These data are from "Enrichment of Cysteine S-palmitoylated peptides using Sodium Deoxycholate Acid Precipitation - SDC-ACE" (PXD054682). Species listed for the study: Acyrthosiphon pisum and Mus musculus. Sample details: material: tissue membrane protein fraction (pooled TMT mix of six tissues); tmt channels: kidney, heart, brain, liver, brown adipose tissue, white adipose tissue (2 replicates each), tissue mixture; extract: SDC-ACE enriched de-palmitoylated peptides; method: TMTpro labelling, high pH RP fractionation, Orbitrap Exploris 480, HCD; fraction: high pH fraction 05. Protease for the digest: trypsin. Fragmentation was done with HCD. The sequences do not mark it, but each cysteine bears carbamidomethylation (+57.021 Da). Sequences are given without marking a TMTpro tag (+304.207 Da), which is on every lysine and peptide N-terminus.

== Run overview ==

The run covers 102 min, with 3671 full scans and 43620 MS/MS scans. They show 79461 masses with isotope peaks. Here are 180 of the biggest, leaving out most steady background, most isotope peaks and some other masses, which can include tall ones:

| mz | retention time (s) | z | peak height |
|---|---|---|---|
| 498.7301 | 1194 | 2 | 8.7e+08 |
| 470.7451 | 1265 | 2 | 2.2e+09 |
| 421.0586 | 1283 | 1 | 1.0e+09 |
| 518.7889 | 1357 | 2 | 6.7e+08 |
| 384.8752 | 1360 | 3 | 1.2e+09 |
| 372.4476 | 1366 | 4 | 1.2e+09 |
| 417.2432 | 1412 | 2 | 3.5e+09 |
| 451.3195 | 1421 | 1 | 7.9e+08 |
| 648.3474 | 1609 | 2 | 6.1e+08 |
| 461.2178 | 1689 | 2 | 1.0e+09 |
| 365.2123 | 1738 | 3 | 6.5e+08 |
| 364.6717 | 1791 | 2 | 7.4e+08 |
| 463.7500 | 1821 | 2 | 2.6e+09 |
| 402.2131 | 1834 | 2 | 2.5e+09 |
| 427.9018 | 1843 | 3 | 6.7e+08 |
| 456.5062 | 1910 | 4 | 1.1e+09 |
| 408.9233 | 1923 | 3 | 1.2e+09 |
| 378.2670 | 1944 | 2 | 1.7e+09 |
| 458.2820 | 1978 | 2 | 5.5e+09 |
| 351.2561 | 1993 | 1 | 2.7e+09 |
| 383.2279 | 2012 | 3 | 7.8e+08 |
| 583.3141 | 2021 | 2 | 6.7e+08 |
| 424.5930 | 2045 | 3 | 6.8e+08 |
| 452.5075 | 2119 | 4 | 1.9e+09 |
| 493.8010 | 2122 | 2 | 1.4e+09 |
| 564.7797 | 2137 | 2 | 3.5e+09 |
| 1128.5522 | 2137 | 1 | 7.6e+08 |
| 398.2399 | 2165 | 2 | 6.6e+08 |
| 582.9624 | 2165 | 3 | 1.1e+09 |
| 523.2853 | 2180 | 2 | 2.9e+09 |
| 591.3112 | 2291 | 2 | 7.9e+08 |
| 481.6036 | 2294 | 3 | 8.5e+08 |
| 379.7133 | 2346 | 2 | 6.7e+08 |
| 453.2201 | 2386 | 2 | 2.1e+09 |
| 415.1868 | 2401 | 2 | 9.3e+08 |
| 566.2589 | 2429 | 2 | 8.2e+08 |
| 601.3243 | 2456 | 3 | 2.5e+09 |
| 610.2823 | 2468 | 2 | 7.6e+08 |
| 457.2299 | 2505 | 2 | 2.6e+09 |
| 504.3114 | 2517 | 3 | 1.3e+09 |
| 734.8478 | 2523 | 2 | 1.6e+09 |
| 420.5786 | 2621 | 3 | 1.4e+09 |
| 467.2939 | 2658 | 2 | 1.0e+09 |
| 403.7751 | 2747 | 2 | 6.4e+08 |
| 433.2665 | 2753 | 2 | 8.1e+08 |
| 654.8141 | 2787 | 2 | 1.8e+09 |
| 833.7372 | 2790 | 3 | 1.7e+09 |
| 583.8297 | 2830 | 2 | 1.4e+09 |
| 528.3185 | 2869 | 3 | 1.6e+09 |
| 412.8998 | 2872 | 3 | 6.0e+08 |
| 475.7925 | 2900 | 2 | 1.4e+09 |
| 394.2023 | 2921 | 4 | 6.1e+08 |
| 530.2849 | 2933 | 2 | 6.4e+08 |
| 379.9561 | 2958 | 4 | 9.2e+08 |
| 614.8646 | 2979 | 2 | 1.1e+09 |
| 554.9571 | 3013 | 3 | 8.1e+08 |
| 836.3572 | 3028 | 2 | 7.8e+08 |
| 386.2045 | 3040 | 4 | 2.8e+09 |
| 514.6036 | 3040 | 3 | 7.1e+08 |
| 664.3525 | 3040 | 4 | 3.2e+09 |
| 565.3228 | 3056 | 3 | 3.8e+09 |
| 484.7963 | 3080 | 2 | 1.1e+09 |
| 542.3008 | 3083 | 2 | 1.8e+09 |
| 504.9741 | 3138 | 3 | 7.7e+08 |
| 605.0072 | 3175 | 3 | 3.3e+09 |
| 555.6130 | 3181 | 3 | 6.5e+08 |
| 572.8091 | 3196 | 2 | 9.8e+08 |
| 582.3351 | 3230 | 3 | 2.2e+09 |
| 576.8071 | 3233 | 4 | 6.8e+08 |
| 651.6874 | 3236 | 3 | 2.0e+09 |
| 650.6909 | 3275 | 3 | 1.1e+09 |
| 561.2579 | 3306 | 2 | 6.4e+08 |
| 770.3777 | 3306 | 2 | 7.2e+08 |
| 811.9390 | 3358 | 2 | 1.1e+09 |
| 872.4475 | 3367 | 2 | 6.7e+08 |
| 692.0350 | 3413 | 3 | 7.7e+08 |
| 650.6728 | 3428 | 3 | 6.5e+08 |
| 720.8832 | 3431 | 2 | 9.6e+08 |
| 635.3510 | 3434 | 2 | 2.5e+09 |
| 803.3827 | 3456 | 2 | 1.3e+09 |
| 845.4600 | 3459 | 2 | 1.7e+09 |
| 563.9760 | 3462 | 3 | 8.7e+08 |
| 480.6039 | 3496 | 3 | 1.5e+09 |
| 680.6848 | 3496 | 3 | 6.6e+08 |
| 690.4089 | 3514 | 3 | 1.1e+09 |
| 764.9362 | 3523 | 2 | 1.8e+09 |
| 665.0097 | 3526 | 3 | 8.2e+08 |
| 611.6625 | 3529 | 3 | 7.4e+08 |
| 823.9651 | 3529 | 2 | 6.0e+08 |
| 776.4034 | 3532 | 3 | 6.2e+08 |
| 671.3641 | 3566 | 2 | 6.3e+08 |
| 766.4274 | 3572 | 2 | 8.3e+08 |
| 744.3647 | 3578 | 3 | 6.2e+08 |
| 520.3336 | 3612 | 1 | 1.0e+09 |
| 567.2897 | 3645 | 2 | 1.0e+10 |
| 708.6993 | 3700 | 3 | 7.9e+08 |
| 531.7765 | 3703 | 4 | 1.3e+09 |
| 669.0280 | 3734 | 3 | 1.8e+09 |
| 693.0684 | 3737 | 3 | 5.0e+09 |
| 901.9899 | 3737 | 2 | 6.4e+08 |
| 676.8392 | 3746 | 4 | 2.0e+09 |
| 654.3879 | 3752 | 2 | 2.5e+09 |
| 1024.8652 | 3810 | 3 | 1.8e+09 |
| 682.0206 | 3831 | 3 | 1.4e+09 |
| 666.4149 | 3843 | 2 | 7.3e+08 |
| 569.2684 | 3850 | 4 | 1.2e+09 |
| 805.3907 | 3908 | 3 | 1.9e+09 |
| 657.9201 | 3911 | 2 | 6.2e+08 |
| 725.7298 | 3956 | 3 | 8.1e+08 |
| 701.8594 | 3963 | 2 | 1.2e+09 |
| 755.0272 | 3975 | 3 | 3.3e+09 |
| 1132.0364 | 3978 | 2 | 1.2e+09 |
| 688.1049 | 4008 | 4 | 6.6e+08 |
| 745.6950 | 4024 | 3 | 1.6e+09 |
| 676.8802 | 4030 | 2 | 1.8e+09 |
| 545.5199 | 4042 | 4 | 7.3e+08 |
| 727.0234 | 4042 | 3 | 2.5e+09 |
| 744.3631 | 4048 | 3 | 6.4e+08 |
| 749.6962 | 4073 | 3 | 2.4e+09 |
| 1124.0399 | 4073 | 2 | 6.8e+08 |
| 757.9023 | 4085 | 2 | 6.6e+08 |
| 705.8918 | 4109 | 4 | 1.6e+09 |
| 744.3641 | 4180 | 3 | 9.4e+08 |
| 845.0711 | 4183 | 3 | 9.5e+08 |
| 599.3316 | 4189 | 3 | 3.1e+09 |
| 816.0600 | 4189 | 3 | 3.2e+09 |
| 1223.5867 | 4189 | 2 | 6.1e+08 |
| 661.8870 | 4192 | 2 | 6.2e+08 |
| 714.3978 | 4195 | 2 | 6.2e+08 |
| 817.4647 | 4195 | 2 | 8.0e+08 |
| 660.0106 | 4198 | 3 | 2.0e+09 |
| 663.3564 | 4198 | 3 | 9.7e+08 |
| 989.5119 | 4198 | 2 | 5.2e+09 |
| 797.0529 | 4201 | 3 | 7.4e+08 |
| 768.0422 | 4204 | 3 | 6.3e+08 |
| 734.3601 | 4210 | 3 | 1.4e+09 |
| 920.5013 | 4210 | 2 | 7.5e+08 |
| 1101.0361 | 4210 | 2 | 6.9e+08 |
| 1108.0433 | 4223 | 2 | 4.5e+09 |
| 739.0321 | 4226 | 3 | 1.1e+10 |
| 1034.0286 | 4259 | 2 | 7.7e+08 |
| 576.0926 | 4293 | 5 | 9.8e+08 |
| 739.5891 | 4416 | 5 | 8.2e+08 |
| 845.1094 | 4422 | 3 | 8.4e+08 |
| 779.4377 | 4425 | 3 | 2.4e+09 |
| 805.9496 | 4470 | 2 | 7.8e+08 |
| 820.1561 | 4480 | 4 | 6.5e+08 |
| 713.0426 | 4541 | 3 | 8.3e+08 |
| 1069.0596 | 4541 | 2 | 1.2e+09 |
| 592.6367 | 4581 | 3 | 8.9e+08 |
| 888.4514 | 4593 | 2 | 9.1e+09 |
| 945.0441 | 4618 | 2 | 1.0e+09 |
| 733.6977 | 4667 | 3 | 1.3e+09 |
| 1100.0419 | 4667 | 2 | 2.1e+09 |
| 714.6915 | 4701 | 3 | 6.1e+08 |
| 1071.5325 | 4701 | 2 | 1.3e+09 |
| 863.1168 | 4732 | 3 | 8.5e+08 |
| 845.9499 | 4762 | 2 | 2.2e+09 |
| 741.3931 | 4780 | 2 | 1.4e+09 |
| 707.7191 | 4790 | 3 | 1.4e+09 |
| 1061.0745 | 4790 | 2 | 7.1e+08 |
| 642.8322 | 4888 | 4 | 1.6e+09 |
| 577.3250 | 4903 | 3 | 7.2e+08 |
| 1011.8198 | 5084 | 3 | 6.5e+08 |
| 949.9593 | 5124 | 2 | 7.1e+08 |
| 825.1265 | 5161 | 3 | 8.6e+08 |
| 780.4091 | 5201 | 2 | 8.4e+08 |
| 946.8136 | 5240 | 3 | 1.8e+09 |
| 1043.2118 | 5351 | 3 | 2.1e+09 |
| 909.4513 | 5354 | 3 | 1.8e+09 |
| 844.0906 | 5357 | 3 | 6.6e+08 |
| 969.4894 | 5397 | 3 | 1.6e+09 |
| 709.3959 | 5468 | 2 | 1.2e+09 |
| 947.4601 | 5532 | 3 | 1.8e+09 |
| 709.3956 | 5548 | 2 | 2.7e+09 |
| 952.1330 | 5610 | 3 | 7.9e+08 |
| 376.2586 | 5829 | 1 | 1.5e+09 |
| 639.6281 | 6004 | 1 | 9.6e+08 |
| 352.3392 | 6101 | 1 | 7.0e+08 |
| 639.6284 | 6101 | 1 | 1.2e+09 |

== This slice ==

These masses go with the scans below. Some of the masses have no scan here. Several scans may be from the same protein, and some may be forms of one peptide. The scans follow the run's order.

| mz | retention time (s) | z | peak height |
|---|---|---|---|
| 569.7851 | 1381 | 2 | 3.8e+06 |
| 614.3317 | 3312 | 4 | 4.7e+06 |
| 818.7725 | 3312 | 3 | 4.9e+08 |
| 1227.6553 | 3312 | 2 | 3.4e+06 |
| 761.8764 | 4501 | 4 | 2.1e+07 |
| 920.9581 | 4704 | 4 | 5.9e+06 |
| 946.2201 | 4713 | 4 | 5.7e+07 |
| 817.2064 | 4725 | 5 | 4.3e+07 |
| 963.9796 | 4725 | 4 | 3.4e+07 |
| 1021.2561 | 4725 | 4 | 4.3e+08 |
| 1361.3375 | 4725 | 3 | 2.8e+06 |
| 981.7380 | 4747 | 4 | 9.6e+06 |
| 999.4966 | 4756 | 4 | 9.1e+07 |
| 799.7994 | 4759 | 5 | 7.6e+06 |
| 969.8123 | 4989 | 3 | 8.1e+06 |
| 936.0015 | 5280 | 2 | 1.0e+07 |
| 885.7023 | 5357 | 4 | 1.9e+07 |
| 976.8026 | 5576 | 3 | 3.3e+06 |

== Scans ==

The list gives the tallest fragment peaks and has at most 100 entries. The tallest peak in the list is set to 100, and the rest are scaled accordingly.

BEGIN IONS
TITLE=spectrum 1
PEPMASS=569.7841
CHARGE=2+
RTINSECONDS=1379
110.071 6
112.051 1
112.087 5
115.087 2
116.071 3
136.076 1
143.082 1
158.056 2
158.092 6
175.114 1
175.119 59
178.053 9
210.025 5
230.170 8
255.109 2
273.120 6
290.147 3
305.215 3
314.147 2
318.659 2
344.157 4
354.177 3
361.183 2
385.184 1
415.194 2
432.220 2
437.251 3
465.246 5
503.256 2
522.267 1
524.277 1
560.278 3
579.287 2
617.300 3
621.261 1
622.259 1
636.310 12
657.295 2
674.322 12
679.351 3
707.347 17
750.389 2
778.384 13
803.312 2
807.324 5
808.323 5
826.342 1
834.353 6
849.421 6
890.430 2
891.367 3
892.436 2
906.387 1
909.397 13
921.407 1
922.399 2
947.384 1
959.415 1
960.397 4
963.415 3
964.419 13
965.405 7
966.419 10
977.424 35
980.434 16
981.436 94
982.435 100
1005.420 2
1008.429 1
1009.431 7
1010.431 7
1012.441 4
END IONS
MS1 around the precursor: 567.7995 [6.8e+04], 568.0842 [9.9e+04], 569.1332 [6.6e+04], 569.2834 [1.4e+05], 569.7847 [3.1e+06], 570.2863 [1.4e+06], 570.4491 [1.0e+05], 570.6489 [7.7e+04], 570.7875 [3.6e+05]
Ranked matches:
  CGGGAAADR: very high, 99%
Fragment annotation:
175.119,y1
290.147,y2
361.183,y3
432.220,y4
503.256,y5
560.278,y6
617.300,y7
674.322,y8
465.246,b1
522.267,b2
579.287,b3
636.310,b4
707.347,b5
778.384,b6
849.421,b7
158.092,y1-NH3
273.120,y2-NH3
344.157,y3-NH3
415.194,y4-NH3
657.295,y8-NH3
437.251,a1
679.351,a5
750.389,a6
112.087,imm(R-NH3)
305.215,whole tag

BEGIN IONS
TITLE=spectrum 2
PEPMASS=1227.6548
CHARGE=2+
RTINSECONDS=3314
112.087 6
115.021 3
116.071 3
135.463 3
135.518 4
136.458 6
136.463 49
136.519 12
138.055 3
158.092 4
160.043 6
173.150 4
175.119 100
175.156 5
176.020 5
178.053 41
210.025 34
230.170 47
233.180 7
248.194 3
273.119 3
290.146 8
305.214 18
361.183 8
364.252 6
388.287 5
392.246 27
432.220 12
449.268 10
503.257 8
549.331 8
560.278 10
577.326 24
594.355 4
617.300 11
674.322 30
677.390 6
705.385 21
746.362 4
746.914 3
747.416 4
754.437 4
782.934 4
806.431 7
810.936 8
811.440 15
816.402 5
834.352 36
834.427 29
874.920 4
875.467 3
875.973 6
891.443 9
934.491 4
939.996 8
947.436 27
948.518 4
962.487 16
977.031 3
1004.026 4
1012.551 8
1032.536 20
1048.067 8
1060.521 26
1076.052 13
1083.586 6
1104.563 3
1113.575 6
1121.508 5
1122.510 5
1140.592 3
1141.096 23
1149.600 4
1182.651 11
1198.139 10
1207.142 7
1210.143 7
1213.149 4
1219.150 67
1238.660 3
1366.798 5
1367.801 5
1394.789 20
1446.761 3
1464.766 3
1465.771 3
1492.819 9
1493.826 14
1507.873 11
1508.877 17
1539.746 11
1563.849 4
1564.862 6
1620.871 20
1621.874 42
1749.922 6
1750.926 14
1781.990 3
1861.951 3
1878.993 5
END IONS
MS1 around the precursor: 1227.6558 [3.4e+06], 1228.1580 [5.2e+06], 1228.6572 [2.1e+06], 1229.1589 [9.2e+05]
Relative to scan 1, the neutral mass is about 1315.74 Da heavier. Recurring here: scan 1's y1, y2, y3, y4, y5, y6, y7 and y8.
Ranked matches:
  SGQQEGAKLLCGGGAAADR: very high, 99%
Fragment annotation:
175.119,y1
290.146,y2
361.183,y3
432.220,y4
503.257,y5
560.278,y6
617.300,y7
674.322,y8
834.352,y9
947.436,y10
1060.521,y11
1492.819,y12
746.914,y12²⁺
1563.849,y13
1620.871,y14
810.936,y14²⁺
1749.922,y15
875.467,y15²⁺
392.246,b1
449.268,b2
577.326,b3
705.385,b4
834.427,b5
891.443,b6
962.487,b7
1394.789,b8
1507.873,b9
754.437,b9²⁺
1140.592,b18²⁺
158.092,y1-NH3
273.119,y2-NH3
364.252,a1
549.331,a3
677.390,a4
806.431,a5
934.491,a7
1366.798,a8
1219.150,precursor-NH3²⁺
112.087,imm(R-NH3)
305.214,whole tag
747.416,y12²⁺+i
811.440,y14²⁺+i
1367.801,a8+i
1493.826,y12+i
1508.877,b9+i
1564.862,y13+i

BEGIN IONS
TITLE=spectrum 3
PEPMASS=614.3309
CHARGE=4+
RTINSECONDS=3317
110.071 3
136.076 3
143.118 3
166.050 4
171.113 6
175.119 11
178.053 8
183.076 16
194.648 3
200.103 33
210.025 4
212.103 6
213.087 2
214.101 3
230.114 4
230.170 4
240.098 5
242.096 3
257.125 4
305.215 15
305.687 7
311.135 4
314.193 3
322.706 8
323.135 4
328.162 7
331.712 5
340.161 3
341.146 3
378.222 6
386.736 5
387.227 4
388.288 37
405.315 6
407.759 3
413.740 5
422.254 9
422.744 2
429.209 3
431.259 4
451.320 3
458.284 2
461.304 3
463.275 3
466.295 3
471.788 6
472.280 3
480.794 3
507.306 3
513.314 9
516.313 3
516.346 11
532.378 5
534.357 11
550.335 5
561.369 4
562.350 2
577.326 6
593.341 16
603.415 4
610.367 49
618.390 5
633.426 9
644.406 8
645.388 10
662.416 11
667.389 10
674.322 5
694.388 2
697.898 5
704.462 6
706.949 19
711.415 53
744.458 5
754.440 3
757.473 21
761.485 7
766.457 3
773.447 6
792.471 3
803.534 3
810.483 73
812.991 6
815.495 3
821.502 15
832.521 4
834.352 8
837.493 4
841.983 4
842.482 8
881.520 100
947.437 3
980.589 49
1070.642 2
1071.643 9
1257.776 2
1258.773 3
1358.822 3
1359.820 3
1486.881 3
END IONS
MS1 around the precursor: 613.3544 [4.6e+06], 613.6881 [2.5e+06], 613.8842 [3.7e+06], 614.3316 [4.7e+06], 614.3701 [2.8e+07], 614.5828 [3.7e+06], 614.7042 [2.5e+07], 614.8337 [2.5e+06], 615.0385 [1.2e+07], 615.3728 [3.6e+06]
The same neutral mass as scan 2, at another charge and at about the same time. The peaks in common include that scan's b3, b9²⁺, y1, y8, y9 and y10.
Ranked matches:
  SGQQEGAKLLCGGGAAADR: high, 90%
Fragment annotation:
175.119,y1
674.322,y8
834.352,y9
947.437,y10
577.326,b3
697.898,b8²⁺
754.440,b9²⁺
431.259,b2-H2O
305.215,whole tag

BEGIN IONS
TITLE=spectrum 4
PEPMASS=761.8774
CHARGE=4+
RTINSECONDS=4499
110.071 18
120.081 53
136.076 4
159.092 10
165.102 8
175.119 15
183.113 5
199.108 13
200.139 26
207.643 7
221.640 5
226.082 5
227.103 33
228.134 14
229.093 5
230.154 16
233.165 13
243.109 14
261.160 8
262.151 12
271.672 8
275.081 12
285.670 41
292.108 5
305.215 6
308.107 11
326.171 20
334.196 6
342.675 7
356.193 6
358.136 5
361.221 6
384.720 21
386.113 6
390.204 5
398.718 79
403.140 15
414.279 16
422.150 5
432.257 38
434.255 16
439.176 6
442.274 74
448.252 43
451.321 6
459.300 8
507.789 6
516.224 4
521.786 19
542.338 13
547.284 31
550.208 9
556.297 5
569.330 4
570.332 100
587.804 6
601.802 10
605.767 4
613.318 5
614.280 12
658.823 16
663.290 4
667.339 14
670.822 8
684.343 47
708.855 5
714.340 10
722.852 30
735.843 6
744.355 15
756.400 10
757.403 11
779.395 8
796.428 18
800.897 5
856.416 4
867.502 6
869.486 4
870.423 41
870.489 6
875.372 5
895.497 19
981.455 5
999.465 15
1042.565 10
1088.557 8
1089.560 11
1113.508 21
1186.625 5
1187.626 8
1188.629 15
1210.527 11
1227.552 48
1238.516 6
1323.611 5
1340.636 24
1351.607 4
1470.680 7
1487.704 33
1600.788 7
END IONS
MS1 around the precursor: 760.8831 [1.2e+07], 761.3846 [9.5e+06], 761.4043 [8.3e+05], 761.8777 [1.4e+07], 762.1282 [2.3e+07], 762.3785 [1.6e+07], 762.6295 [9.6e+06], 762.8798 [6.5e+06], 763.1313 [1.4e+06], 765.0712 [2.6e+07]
Ranked matches:
  HQPEVFCNQIFINNEWHDAVSR: very high, 99%
Fragment annotation:
175.119,y1
262.151,y2
361.221,y3
432.257,y4
547.284,y5
684.343,y6
342.675,y6²⁺
870.423,y7
999.465,y8
1113.508,y9
1227.552,y10
614.280,y10²⁺
1340.636,y11
670.822,y11²⁺
1487.704,y12
744.355,y12²⁺
1600.788,y13
800.897,y13²⁺
442.274,b1
221.640,b1²⁺
570.332,b2
285.670,b2²⁺
334.196,b3²⁺
796.428,b4
398.718,b4²⁺
895.497,b5
448.252,b5²⁺
1042.565,b6
521.786,b6²⁺
601.802,b7²⁺
658.823,b8²⁺
722.852,b9²⁺
779.395,b10²⁺
981.455,y8-H2O
1210.527,y10-NH3
605.767,y10-NH3²⁺
1323.611,y11-NH3
1470.680,y12-NH3
735.843,y12-NH3²⁺
856.416,y14-NH3²⁺
390.204,b4-NH3²⁺
714.340,b9-NH3²⁺
414.279,a1
542.338,a2
867.502,a5
199.108,int(PE-CO)
200.139,int(IN-CO)
227.103,int(PE)
228.134,int(IN)
229.093,int(NN)
233.165,int(IF-CO)
243.109,int(NQ)
261.160,int(IF)
275.081,int(CN)
308.107,int(FC)
326.171,int(PEV)
356.193,int(NQI)
358.136,int(NNE)
403.140,int(CNQ)
422.150,int(FCN)
439.176,int(WHD)
516.224,int(CNQI)
550.208,int(FCNQ)
110.071,imm(H)
120.081,imm(F)
159.092,imm(W)
305.215,whole tag

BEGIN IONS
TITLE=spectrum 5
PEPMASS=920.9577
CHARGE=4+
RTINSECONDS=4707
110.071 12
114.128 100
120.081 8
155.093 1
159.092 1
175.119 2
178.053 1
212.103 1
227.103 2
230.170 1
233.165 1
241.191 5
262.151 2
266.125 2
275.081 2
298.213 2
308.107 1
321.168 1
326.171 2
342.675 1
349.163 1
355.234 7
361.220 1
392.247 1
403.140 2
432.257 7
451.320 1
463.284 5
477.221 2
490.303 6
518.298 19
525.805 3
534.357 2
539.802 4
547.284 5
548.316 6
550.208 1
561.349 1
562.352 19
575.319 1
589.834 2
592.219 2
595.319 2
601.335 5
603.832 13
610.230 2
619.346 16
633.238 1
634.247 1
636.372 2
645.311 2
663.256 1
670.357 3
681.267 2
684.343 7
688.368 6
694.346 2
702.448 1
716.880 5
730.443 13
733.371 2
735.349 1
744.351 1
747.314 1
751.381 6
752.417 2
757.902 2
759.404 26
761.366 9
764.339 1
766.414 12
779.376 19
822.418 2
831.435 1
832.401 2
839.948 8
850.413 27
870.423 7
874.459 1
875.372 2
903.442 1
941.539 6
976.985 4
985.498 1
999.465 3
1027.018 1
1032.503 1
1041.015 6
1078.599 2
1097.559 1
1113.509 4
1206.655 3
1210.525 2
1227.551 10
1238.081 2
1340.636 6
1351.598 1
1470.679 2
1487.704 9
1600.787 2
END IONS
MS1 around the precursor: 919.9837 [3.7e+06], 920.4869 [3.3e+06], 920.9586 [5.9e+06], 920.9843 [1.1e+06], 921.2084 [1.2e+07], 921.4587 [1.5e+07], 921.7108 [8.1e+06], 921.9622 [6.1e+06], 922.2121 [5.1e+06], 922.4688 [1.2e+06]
Against scan 4, the neutral mass is about 636.32 Da heavier. Shared peaks include scan 4's y7, y8, y9, y10, y11, y12, y12²⁺ and y13. Shifted by that mass, divided by the ion's charge: scan 4's b1 to 1078.599 (b8 here), b1²⁺ to 539.802 (b8²⁺ here), b2 to 1206.655 (b9 here), b2²⁺ to 603.832 (b9²⁺ here), b4²⁺ to 716.880 (b11²⁺ here).
Ranked matches:
  SAVPAPNHQPEVFCNQIFINNEWHDAVSR: very high, 99%
Fragment annotation:
175.119,y1
262.151,y2
361.220,y3
432.257,y4
547.284,y5
684.343,y6
342.675,y6²⁺
870.423,y7
999.465,y8
1113.509,y9
1227.551,y10
1340.636,y11
1487.704,y12
744.351,y12²⁺
1600.787,y13
1238.081,y20²⁺
392.247,b1
463.284,b2
562.352,b3
730.443,b5
941.539,b7
1078.599,b8
539.802,b8²⁺
1206.655,b9
603.832,b9²⁺
716.880,b11²⁺
766.414,b12²⁺
839.948,b13²⁺
976.985,b15²⁺
1041.015,b16²⁺
1097.559,b17²⁺
1210.525,y10-NH3
1470.679,y12-NH3
735.349,y12-H2O²⁺
595.319,b9-NH3²⁺
757.902,b12-NH3²⁺
831.435,b13-NH3²⁺
1032.503,b16-NH3²⁺
534.357,a3
702.448,a5
326.171,int(PEV)
349.163,int(PNH)
403.140,int(CNQ)
477.221,int(PNHQ)
550.208,int(FCNQ)
645.311,int(PAPNHQ)
747.314,int(PEVFCN)
110.071,imm(H)
120.081,imm(F)
159.092,imm(W)

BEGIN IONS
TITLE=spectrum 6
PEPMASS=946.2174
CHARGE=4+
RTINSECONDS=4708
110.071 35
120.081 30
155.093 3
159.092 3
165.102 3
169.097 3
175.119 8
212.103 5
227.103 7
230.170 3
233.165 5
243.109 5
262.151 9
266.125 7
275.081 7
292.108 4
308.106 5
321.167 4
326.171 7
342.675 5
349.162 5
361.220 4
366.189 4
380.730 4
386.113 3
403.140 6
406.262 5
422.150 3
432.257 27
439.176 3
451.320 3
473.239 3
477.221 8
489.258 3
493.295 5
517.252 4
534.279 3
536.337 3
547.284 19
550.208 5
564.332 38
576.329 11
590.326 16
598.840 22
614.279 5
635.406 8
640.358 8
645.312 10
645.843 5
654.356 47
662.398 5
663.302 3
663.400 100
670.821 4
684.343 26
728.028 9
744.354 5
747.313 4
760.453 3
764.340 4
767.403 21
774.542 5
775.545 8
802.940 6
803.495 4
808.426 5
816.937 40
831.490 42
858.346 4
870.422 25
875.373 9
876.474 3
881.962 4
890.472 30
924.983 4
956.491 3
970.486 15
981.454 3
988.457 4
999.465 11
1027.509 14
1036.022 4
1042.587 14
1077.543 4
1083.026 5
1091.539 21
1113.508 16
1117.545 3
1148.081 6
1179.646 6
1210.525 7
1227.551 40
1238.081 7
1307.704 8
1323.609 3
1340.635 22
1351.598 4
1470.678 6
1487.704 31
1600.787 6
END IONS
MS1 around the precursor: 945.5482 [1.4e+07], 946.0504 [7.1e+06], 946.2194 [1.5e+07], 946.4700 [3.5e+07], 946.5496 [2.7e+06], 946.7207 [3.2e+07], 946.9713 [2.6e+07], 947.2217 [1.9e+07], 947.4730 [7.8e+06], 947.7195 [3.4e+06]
Compared with scan 5, this peptide measures about 101.04 Da heavier. Recurring here: scan 5's y8, y9, y10, y11, y12, y12²⁺, y13 and y20²⁺. Moved by the same mass: scan 5's b1 to 493.295 (b2 here), b2 to 564.332 (b3 here), b3 to 663.400 (b4 here), b5 to 831.490 (b6 here), b7 to 1042.587 (b8 here).
Ranked matches:
  TSAVPAPNHQPEVFCNQIFINNEWHDAVSR: very high, 99%
Fragment annotation:
175.119,y1
262.151,y2
361.220,y3
432.257,y4
547.284,y5
684.343,y6
342.675,y6²⁺
870.422,y7
999.465,y8
1113.508,y9
1227.551,y10
614.279,y10²⁺
1340.635,y11
670.821,y11²⁺
1487.704,y12
744.354,y12²⁺
1600.787,y13
1238.081,y20²⁺
406.262,b1
493.295,b2
564.332,b3
663.400,b4
760.453,b5
831.490,b6
1042.587,b8
1179.646,b9
590.326,b9²⁺
1307.704,b10
654.356,b10²⁺
767.403,b12²⁺
816.937,b13²⁺
890.472,b14²⁺
970.486,b15²⁺
1027.509,b16²⁺
1091.539,b17²⁺
1148.081,b18²⁺
1117.545,b26³⁺
981.454,y8-H2O
1210.525,y10-NH3
1323.609,y11-NH3
1470.678,y12-NH3
645.843,b10-NH3²⁺
808.426,b13-NH3²⁺
881.962,b14-NH3²⁺
1083.026,b17-NH3²⁺
536.337,a3
635.406,a4
803.495,a6
169.097,int(PA)
212.103,int(PN)
227.103,int(PE)
243.109,int(NQ)
266.125,int(HQ)
275.081,int(CN)
308.106,int(FC)
326.171,int(PEV)
349.162,int(PNH)
403.140,int(CNQ)
422.150,int(FCN)
439.176,int(WHD)
473.239,int(PEVF)
477.221,int(PNHQ)
517.252,int(PAPNH)
550.208,int(FCNQ)
645.312,int(PAPNHQ)
747.313,int(PEVFCN)
110.071,imm(H)
120.081,imm(F)
159.092,imm(W)

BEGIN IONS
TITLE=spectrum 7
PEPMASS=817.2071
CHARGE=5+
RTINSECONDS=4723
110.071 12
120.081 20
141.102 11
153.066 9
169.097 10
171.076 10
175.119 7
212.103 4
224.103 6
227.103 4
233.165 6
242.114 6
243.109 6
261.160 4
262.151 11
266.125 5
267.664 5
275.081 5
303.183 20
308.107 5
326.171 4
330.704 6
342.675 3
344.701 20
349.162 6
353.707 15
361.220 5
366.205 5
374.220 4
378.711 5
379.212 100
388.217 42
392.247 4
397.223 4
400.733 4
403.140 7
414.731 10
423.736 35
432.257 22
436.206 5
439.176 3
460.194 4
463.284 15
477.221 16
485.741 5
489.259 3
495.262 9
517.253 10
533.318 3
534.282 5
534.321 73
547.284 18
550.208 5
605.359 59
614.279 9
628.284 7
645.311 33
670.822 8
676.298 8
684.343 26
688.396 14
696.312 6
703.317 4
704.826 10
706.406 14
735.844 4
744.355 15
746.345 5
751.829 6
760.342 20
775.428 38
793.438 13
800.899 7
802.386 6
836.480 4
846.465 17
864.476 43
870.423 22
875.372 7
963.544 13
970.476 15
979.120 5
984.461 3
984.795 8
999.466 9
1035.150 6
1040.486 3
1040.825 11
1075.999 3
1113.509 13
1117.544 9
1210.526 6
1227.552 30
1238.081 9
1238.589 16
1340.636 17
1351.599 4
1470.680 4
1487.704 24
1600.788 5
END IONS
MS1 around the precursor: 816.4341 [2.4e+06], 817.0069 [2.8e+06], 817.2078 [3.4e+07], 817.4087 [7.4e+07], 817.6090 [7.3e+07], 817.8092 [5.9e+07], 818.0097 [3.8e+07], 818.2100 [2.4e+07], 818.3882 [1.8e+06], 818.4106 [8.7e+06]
Compared with scan 6, the neutral mass is about 300.16 Da heavier. The peaks in common include that scan's y10, y10²⁺, y11, y11²⁺, y12, y12²⁺, y13 and y20²⁺. Shifted by that mass: scan 6's b1 to 706.406 (b5 here), b2 to 793.438 (b6 here), b3 to 864.476 (b7 here), b4 to 963.544 (b8 here).
Ranked matches:
  SAAATSAVPAPNHQPEVFCNQIFINNEWHDAVSR: very high, 99%
Fragment annotation:
175.119,y1
262.151,y2
361.220,y3
432.257,y4
547.284,y5
684.343,y6
342.675,y6²⁺
870.423,y7
999.466,y8
1113.509,y9
1227.552,y10
614.279,y10²⁺
1340.636,y11
670.822,y11²⁺
1487.704,y12
744.355,y12²⁺
1600.788,y13
800.899,y13²⁺
1238.081,y20²⁺
984.461,y24³⁺
1040.486,y26³⁺
392.247,b1
463.284,b2
534.321,b3
605.359,b4
706.406,b5
793.438,b6
864.476,b7
963.544,b8
1210.526,y10-NH3
1470.680,y12-NH3
735.844,y12-NH3²⁺
688.396,b5-H2O
775.428,b6-H2O
846.465,b7-H2O
836.480,a7
141.102,int(PA-CO)
169.097,int(PA)
212.103,int(PN)
227.103,int(PE)
233.165,int(IF-CO)
243.109,int(NQ)
261.160,int(IF)
266.125,int(HQ)
275.081,int(CN)
308.107,int(FC)
326.171,int(PEV)
349.162,int(PNH)
403.140,int(CNQ)
439.176,int(WHD)
477.221,int(PNHQ)
517.253,int(PAPNH)
550.208,int(FCNQ)
645.311,int(PAPNHQ)
703.317,int(PNHQPE)
110.071,imm(H)
120.081,imm(F)
984.795,y24³⁺+i
1040.825,y26³⁺+i
1238.589,y20²⁺+i

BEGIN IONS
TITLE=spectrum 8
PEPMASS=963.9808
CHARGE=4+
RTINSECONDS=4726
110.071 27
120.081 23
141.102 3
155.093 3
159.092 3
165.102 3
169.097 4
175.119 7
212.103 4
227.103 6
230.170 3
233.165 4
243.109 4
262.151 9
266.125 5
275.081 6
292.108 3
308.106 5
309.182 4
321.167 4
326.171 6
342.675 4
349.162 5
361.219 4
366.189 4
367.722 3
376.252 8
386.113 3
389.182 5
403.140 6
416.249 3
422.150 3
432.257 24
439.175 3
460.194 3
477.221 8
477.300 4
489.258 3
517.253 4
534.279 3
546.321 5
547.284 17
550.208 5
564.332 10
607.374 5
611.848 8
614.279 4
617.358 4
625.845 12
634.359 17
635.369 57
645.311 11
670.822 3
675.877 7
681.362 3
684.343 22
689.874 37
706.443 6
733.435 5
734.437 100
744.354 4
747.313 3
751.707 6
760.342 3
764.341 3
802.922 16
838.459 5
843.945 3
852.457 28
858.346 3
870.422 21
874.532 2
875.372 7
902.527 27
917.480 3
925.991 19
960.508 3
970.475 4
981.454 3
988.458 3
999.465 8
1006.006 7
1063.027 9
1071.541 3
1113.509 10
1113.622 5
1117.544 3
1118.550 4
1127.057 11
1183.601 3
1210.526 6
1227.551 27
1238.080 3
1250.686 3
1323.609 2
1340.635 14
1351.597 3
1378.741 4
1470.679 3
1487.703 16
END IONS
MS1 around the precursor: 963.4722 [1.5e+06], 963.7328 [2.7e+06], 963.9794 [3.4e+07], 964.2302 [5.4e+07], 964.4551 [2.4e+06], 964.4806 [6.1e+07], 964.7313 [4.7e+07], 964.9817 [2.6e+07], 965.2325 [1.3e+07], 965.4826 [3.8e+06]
Against scan 6, this peptide measures about 71.05 Da heavier. The peaks in common include scan 6's y9, y10, y10²⁺, y11, y11²⁺, y12, y12²⁺ and y20²⁺. Shifted by that mass, divided by the ion's charge: that scan's b4 to 734.437 (b5 here), b6 to 902.527 (b7 here), b8 to 1113.622 (b9 here), b9 to 1250.686 (b10 here), b9²⁺ to 625.845 (b10²⁺ here).
Ranked matches:
  ATSAVPAPNHQPEVFCNQIFINNEWHDAVSR: very high, 99%
Fragment annotation:
175.119,y1
262.151,y2
361.219,y3
432.257,y4
547.284,y5
684.343,y6
342.675,y6²⁺
870.422,y7
999.465,y8
1113.509,y9
1227.551,y10
614.279,y10²⁺
1340.635,y11
670.822,y11²⁺
1487.703,y12
744.354,y12²⁺
1238.080,y20²⁺
376.252,b1
477.300,b2
564.332,b3
635.369,b4
734.437,b5
902.527,b7
1113.622,b9
1250.686,b10
625.845,b10²⁺
1378.741,b11
689.874,b11²⁺
802.922,b13²⁺
852.457,b14²⁺
925.991,b15²⁺
1006.006,b16²⁺
1063.027,b17²⁺
1127.057,b18²⁺
1183.601,b19²⁺
981.454,y8-H2O
1210.526,y10-NH3
1323.609,y11-NH3
1470.679,y12-NH3
546.321,b3-H2O
617.358,b4-H2O
681.362,b11-NH3²⁺
843.945,b14-NH3²⁺
917.480,b15-NH3²⁺
1118.550,b18-NH3²⁺
607.374,a4
706.443,a5
874.532,a7
141.102,int(PA-CO)
169.097,int(PA)
212.103,int(PN)
227.103,int(PE)
243.109,int(NQ)
266.125,int(HQ)
275.081,int(CN)
308.106,int(FC)
326.171,int(PEV)
349.162,int(PNH)
403.140,int(CNQ)
422.150,int(FCN)
439.175,int(WHD)
477.221,int(PNHQ)
517.253,int(PAPNH)
550.208,int(FCNQ)
645.311,int(PAPNHQ)
747.313,int(PEVFCN)
110.071,imm(H)
120.081,imm(F)
159.092,imm(W)

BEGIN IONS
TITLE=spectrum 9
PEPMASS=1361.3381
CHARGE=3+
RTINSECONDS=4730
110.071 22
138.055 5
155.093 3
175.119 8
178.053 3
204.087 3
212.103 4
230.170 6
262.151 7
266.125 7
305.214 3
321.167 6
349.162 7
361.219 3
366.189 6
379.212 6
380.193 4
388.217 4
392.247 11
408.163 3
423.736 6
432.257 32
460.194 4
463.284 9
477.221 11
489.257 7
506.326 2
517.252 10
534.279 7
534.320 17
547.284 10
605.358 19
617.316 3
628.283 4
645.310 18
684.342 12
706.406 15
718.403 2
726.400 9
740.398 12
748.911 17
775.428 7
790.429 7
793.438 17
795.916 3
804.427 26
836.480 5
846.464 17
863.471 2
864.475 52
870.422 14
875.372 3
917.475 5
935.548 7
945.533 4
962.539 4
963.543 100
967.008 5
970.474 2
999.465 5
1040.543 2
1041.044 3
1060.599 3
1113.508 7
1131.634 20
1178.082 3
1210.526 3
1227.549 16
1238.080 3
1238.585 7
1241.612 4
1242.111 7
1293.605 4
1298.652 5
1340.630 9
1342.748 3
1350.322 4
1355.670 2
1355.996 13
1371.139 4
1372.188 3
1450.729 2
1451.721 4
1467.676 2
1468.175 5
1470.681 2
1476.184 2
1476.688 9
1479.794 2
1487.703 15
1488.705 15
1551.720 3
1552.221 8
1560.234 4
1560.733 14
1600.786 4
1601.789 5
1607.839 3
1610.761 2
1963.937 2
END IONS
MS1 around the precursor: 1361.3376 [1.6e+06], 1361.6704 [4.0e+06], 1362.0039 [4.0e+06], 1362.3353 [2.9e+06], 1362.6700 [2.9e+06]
Same neutral mass as scan 7, in a different charge state and at about the same time. Recurring here: that scan's y7, y8, y9, y10, y11, y12, y13 and y20²⁺.
Ranked matches:
  SAAATSAVPAPNHQPEVFCNQIFINNEWHDAVSR: very high, 99%
Fragment annotation:
175.119,y1
262.151,y2
361.219,y3
432.257,y4
547.284,y5
684.342,y6
870.422,y7
999.465,y8
1113.508,y9
1227.549,y10
1340.630,y11
1487.703,y12
1600.786,y13
1238.080,y20²⁺
1476.184,y24²⁺
1560.234,y26²⁺
392.247,b1
463.284,b2
534.320,b3
605.358,b4
706.406,b5
793.438,b6
864.475,b7
963.543,b8
1060.599,b9
1131.634,b10
1479.794,b13
740.398,b13²⁺
1607.839,b14
804.427,b14²⁺
917.475,b16²⁺
967.008,b17²⁺
1040.543,b18²⁺
1241.612,b21²⁺
1210.526,y10-NH3
1470.681,y12-NH3
1293.605,y21-NH3²⁺
1467.676,y24-NH3²⁺
1551.720,y26-NH3²⁺
775.428,b6-H2O
846.464,b7-H2O
945.533,b8-H2O
795.916,b14-NH3²⁺
506.326,a3
836.480,a7
935.548,a8
1355.670,precursor-NH3³⁺
212.103,int(PN)
266.125,int(HQ)
349.162,int(PNH)
380.193,int(PAPN)
477.221,int(PNHQ)
517.252,int(PAPNH)
645.310,int(PAPNHQ)
110.071,imm(H)
305.214,whole tag
1041.044,b18²⁺+i
1238.585,y20²⁺+i
1242.111,b21²⁺+i
1468.175,y24-NH3²⁺+i
1488.705,y12+i
1552.221,y26-NH3²⁺+i
1601.789,y13+i

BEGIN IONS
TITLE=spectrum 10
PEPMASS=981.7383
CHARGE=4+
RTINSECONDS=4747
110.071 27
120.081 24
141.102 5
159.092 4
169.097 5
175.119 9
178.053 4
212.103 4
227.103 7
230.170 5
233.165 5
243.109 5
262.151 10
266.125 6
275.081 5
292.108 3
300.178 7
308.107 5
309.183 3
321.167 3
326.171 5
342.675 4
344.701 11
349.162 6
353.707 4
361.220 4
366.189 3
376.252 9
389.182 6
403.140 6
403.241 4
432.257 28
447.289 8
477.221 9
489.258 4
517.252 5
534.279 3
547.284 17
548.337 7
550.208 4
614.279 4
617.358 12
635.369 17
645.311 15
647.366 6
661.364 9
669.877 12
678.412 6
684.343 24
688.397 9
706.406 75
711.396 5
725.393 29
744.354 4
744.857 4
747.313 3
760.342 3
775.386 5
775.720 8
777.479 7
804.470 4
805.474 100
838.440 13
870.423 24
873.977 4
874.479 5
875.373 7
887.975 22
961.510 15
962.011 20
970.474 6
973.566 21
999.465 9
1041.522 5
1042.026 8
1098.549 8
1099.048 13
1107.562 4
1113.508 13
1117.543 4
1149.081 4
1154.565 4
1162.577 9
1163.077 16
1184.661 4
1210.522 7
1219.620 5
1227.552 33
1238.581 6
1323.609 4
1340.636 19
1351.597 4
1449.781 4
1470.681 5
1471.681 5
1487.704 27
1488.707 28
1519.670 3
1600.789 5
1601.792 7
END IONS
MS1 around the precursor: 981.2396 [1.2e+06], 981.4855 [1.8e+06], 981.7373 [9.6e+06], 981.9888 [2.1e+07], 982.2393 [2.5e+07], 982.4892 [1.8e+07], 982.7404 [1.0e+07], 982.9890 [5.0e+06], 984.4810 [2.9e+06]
Compared with scan 8, the neutral mass is about 71.03 Da heavier. Recurring here: that scan's y7, y8, y9, y10, y10²⁺, y11, y12 and y12²⁺. Shifted by that mass: scan 8's b2 to 548.337 (b3 here), b3 to 635.369 (b4 here), b4 to 706.406 (b5 here), b5 to 805.474 (b6 here), b7 to 973.566 (b8 here).
Ranked matches:
  AATSAVPAPNHQPEVFCNQIFINNEWHDAVSR: very high, 99%
Fragment annotation:
175.119,y1
262.151,y2
361.220,y3
432.257,y4
547.284,y5
684.343,y6
342.675,y6²⁺
870.423,y7
999.465,y8
1113.508,y9
1227.552,y10
614.279,y10²⁺
1340.636,y11
1487.704,y12
744.354,y12²⁺
1600.789,y13
376.252,b1
447.289,b2
548.337,b3
635.369,b4
706.406,b5
805.474,b6
973.566,b8
1184.661,b10
661.364,b11²⁺
1449.781,b12
725.393,b12²⁺
838.440,b14²⁺
887.975,b15²⁺
961.510,b16²⁺
1041.522,b17²⁺
1098.549,b18²⁺
1162.577,b19²⁺
1210.522,y10-NH3
1323.609,y11-NH3
1470.681,y12-NH3
617.358,b4-H2O
688.397,b5-H2O
678.412,a5
777.479,a6
141.102,int(PA-CO)
169.097,int(PA)
212.103,int(PN)
227.103,int(PE)
243.109,int(NQ)
266.125,int(HQ)
275.081,int(CN)
308.107,int(FC)
326.171,int(PEV)
349.162,int(PNH)
403.140,int(CNQ)
477.221,int(PNHQ)
517.252,int(PAPNH)
550.208,int(FCNQ)
645.311,int(PAPNHQ)
747.313,int(PEVFCN)
110.071,imm(H)
120.081,imm(F)
159.092,imm(W)
744.857,y12²⁺+i
962.011,b16²⁺+i
1042.026,b17²⁺+i
1099.048,b18²⁺+i
1163.077,b19²⁺+i
1471.681,y12-NH3+i
1488.707,y12+i
1601.792,y13+i

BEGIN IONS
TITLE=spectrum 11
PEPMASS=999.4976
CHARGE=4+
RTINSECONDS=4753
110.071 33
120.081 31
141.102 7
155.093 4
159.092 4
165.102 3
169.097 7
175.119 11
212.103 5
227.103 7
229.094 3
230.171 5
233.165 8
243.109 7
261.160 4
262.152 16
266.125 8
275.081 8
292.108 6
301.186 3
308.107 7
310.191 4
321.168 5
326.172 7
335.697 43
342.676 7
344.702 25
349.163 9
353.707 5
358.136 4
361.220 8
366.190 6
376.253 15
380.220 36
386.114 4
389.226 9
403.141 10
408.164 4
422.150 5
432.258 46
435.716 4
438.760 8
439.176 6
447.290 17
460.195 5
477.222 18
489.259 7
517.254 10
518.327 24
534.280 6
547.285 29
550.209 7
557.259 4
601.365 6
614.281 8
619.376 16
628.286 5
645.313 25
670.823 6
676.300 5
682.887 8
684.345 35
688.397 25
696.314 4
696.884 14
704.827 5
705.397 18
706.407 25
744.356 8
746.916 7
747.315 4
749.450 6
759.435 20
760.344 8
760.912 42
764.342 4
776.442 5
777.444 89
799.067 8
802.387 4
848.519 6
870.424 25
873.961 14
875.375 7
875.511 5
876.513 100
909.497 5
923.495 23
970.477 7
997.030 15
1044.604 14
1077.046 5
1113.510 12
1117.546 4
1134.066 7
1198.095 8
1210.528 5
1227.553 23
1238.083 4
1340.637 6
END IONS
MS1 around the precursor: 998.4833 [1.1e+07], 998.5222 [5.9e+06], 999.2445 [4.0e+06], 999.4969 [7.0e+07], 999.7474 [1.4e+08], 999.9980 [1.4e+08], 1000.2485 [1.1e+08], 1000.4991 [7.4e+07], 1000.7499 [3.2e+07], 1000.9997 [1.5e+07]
Against scan 10, this peptide measures about 71.04 Da heavier. The peaks in common include scan 10's y6, y6²⁺, y7, y9, y10, y10²⁺, y11 and y12²⁺. Moved by the same mass: that scan's b3 to 619.376 (b4 here), b4 to 706.407 (b5 here), b5 to 777.444 (b6 here), b6 to 876.513 (b7 here), b8 to 1044.604 (b9 here).
Ranked matches:
  AAATSAVPAPNHQPEVFCNQIFINNEWHDAVSR: very high, 99%
Fragment annotation:
175.119,y1
262.152,y2
361.220,y3
432.258,y4
547.285,y5
684.345,y6
342.676,y6²⁺
870.424,y7
435.716,y7²⁺
1113.510,y9
557.259,y9²⁺
1227.553,y10
614.281,y10²⁺
1340.637,y11
670.823,y11²⁺
744.356,y12²⁺
1238.083,y20²⁺
376.253,b1
447.290,b2
518.327,b3
619.376,b4
706.407,b5
777.444,b6
876.513,b7
1044.604,b9
696.884,b12²⁺
760.912,b13²⁺
873.961,b15²⁺
923.495,b16²⁺
997.030,b17²⁺
1077.046,b18²⁺
1134.066,b19²⁺
1198.095,b20²⁺
1210.528,y10-NH3
601.365,b4-H2O
688.397,b5-H2O
759.435,b6-H2O
749.450,a6
848.519,a7
141.102,int(PA-CO)
169.097,int(PA)
212.103,int(PN)
227.103,int(PE)
229.094,int(NN)
233.165,int(IF-CO)
243.109,int(NQ)
261.160,int(IF)
266.125,int(HQ)
275.081,int(CN)
308.107,int(FC)
326.172,int(PEV)
349.163,int(PNH)
358.136,int(NNE)
403.141,int(CNQ)
422.150,int(FCN)
439.176,int(WHD)
477.222,int(PNHQ)
517.254,int(PAPNH)
550.209,int(FCNQ)
645.313,int(PAPNHQ)
747.315,int(PEVFCN)
110.071,imm(H)
120.081,imm(F)
159.092,imm(W)

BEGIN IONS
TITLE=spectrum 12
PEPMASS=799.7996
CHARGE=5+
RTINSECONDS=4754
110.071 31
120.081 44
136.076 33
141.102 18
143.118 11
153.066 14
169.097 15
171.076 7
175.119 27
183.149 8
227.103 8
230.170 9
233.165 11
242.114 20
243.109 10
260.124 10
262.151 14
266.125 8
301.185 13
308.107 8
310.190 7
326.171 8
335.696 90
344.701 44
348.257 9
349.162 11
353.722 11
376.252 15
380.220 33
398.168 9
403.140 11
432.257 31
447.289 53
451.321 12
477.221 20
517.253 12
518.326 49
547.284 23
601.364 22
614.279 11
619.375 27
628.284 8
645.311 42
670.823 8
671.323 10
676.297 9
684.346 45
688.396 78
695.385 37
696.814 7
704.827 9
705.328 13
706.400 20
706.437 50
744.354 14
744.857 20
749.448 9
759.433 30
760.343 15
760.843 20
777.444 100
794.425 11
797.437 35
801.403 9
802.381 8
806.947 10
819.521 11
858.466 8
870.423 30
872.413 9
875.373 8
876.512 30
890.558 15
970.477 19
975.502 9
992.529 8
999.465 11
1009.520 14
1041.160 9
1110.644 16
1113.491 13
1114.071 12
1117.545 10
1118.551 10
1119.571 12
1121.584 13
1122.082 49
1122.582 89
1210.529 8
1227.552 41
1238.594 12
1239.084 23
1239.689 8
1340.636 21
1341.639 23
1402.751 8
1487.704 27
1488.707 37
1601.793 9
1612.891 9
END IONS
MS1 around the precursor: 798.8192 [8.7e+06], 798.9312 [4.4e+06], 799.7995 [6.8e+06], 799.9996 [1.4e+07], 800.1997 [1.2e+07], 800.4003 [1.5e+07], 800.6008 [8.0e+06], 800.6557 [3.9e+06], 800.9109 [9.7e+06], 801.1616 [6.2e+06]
The same neutral mass as scan 11, at another charge and at about the same time. The peaks in common include scan 11's y5, y6, y7, y10, y10²⁺, y11, y11²⁺ and y12²⁺.
Ranked matches:
  AAATSAVPAPNHQPEVFCNQIFINNEWHDAVSR: very high, 99%
Fragment annotation:
175.119,y1
262.151,y2
432.257,y4
547.284,y5
684.346,y6
870.423,y7
999.465,y8
1227.552,y10
614.279,y10²⁺
1340.636,y11
670.823,y11²⁺
1487.704,y12
744.354,y12²⁺
376.252,b1
447.289,b2
518.326,b3
619.375,b4
706.400,b5
777.444,b6
876.512,b7
1210.529,y10-NH3
601.364,b4-H2O
688.396,b5-H2O
759.433,b6-H2O
348.257,a1
749.448,a6
141.102,int(PA-CO)
169.097,int(PA)
227.103,int(PE)
242.114,int(ATS-H2O)
243.109,int(NQ)
260.124,int(ATS)
266.125,int(HQ)
308.107,int(FC)
326.171,int(PEV)
349.162,int(PNH)
403.140,int(CNQ)
477.221,int(PNHQ)
517.253,int(PAPNH)
645.311,int(PAPNHQ)
110.071,imm(H)
120.081,imm(F)
671.323,y11²⁺+i
744.857,y12²⁺+i
1341.639,y11+i
1488.707,y12+i

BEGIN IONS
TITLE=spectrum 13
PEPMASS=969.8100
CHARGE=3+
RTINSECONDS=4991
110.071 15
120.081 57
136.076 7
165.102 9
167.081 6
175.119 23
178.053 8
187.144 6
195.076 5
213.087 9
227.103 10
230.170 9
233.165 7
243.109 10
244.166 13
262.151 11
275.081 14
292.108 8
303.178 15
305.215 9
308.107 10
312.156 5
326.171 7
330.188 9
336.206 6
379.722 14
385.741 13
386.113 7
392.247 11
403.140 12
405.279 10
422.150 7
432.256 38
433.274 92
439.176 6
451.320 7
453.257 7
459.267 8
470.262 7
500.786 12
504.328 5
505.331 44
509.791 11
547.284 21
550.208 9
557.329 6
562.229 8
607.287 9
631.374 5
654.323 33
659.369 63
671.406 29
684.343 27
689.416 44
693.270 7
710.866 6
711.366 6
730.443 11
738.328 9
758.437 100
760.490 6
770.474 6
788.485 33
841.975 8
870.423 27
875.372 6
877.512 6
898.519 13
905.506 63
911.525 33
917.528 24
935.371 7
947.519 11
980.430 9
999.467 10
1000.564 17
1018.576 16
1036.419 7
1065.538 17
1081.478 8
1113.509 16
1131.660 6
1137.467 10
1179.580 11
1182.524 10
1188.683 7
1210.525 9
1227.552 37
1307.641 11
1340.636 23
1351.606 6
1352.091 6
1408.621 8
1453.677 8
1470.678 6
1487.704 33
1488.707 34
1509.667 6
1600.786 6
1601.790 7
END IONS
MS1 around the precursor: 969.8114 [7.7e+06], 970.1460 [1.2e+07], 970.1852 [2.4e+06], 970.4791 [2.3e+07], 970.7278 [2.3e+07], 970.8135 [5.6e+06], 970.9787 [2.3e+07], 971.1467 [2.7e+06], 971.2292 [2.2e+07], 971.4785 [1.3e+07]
Against scan 4, the neutral mass is about 137.07 Da lighter. Recurring here: that scan's y6, y7, y8, y9, y10, y11, y12 and y13. Shifted by that mass: scan 4's b4 to 659.369 (b3 here), b5 to 758.437 (b4 here), b6 to 905.506 (b5 here).
Ranked matches:
  QPEVFCNQIFINNEWHDAVSR: very high, 99%
Fragment annotation:
175.119,y1
262.151,y2
432.256,y4
547.284,y5
684.343,y6
870.423,y7
999.467,y8
1113.509,y9
1227.552,y10
1340.636,y11
1487.704,y12
1600.786,y13
433.274,b1
659.369,b3
758.437,b4
905.506,b5
1065.538,b6
1179.580,b7
1307.641,b8
1210.525,y10-NH3
1470.678,y12-NH3
405.279,a1
631.374,a3
730.443,a4
877.512,a5
227.103,int(PE)
243.109,int(NQ)
275.081,int(CN)
308.107,int(FC)
326.171,int(PEV)
403.140,int(CNQ)
422.150,int(FCN)
439.176,int(WHD)
550.208,int(FCNQ)
110.071,imm(H)
120.081,imm(F)
305.215,whole tag
1488.707,y12+i
1601.790,y13+i

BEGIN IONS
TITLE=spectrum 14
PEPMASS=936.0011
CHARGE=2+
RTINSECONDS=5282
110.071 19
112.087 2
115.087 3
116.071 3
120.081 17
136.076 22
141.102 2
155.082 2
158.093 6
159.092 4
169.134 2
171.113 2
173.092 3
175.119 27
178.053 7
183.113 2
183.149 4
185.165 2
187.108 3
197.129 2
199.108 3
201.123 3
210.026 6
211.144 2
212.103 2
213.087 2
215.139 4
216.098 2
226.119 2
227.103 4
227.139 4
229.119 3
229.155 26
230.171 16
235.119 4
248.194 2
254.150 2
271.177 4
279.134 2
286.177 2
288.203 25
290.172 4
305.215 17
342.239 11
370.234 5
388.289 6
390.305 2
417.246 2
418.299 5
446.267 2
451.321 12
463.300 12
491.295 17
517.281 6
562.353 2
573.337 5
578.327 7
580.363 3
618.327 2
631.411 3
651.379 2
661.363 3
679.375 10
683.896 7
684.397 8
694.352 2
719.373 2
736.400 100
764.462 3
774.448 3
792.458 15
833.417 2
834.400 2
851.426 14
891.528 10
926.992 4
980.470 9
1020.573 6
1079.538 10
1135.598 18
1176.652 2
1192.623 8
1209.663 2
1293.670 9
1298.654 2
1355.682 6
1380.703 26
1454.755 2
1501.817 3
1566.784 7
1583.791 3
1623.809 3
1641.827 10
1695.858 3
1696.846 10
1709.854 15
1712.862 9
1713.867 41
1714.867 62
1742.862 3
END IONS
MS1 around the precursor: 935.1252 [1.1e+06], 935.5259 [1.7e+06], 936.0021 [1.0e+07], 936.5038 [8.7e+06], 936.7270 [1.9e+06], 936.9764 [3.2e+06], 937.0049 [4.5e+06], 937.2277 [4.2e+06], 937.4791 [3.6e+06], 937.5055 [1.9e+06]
Ranked matches:
  WSTLVEDYGVELR: very high, 99%
Fragment annotation:
175.119,y1
288.203,y2
417.246,y3
573.337,y5
736.400,y6
851.426,y7
980.470,y8
1079.538,y9
1192.623,y10
1293.670,y11
1380.703,y12
491.295,b1
578.327,b2
679.375,b3
792.458,b4
891.528,b5
1020.573,b6
1135.598,b7
1298.654,b8
1355.682,b9
1454.755,b10
1583.791,b11
158.093,y1-NH3
271.177,y2-NH3
719.373,y6-NH3
833.417,y7-H2O
834.400,y7-NH3
661.363,b3-H2O
774.448,b4-H2O
463.300,a1
651.379,a3
764.462,a4
926.992,precursor-H2O²⁺
197.129,int(TL-H2O)
201.123,int(VE-CO)
215.139,int(TL)
229.119,int(VE)
112.087,imm(R-NH3)
136.076,imm(Y)
159.092,imm(W)
305.215,whole tag

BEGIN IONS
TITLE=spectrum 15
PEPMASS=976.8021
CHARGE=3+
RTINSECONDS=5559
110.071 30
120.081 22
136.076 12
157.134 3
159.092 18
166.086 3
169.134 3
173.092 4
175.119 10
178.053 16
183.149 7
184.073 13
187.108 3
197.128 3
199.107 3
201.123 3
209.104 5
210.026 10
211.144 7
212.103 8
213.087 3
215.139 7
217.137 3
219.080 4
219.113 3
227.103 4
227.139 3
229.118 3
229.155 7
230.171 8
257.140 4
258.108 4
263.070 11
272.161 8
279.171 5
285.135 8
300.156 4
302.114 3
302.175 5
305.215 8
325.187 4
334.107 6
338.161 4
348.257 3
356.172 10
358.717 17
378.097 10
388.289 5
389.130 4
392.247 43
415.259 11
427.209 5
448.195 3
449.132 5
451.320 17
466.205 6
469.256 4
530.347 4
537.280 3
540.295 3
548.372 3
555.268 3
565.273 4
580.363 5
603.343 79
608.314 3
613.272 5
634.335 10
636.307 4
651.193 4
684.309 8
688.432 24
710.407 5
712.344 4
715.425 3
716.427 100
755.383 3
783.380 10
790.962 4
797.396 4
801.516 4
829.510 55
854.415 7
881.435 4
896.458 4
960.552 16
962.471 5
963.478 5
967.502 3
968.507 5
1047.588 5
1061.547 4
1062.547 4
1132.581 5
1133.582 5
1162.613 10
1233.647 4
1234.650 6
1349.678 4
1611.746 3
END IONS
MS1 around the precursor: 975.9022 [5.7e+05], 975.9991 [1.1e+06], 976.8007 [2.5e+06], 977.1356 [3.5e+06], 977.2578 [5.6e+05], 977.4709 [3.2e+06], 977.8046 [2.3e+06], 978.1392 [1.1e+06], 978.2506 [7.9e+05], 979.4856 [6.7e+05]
Ranked matches:
  SPNIIMSDADM[Oxidation]DWAVEQAHFALF: high, 90%
  SPNIIMSDADMDW[Oxidation]AVEQAHFALF: very low, 5%
Fragment annotation (first sequence):
166.086,y1
279.171,y2
634.335,y5
962.471,y8
1061.547,y9
1132.581,y10
392.247,b1
603.343,b3
716.427,b4
829.510,b5
960.552,b6
1047.588,b7
1162.613,b8
1233.647,b9
688.432,a4
801.516,a5
201.123,int(VE-CO)
209.104,int(AH)
212.103,int(PN)
219.080,int(MS)
219.113,int(FA)
229.118,int(VE)
257.140,int(HF-CO)
258.108,int(EQ)
263.070,int(DM[Oxidation])
285.135,int(HF)
300.156,int(AVE)
302.114,int(DW)
325.187,int(PNI)
334.107,int(MSD)
356.172,int(AHF)
378.097,int(DM[Oxidation]D)
389.130,int(SDAD)
427.209,int(AHFA)
449.132,int(DADM[Oxidation])
466.205,int(EQAH)
469.256,int(HFAL)
110.071,imm(H)
120.081,imm(F)
159.092,imm(W)
305.215,whole tag
963.478,y8+i
1062.547,y9+i
1133.582,y10+i
1234.650,b9+i

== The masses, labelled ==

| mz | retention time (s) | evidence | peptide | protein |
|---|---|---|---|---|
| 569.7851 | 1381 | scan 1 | CGGGAAADR | Aldh2 |
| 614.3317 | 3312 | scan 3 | SGQQEGAKLLCGGGAAADR | Aldh2 |
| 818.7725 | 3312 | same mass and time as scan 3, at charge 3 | SGQQEGAKLLCGGGAAADR | Aldh2 |
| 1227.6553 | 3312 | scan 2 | SGQQEGAKLLCGGGAAADR | Aldh2 |
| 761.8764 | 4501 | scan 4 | HQPEVFCNQIFINNEWHDAVSR | Aldh2 |
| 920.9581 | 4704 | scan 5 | SAVPAPNHQPEVFCNQIFINNEWHDAVSR | Aldh2 |
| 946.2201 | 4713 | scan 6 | TSAVPAPNHQPEVFCNQIFINNEWHDAVSR | Aldh2 |
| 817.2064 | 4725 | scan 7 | SAAATSAVPAPNHQPEVFCNQIFINNEWHDAVSR | Aldh2 |
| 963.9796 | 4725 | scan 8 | ATSAVPAPNHQPEVFCNQIFINNEWHDAVSR | Aldh2 |
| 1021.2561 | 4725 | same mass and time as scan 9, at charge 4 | SAAATSAVPAPNHQPEVFCNQIFINNEWHDAVSR | Aldh2 |
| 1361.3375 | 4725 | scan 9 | SAAATSAVPAPNHQPEVFCNQIFINNEWHDAVSR | Aldh2 |
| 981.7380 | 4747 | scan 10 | AATSAVPAPNHQPEVFCNQIFINNEWHDAVSR | Aldh2 |
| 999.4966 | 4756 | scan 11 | AAATSAVPAPNHQPEVFCNQIFINNEWHDAVSR | Aldh2 |
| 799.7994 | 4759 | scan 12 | AAATSAVPAPNHQPEVFCNQIFINNEWHDAVSR | Aldh2 |
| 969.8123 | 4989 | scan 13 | QPEVFCNQIFINNEWHDAVSR | Aldh2 |
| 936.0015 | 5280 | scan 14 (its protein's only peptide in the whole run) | WSTLVEDYGVELR | Psmd12 (rests on one peptide) |
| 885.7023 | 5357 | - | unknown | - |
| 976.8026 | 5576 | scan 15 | SPNIIMSDADM[Oxidation]DWAVEQAHFALF (site uncertain) | Aldh2 |

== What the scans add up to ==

- Scans 1, 2, 3, 4, 5, 6, 7, 8, 9, 10, 11, 12, 13 and 15: 11 peptides of Aldehyde dehydrogenase, mitochondrial (Aldh2, P47738). These scans cover residues 20-53, 292-314 and 378-396 of its 519 residues.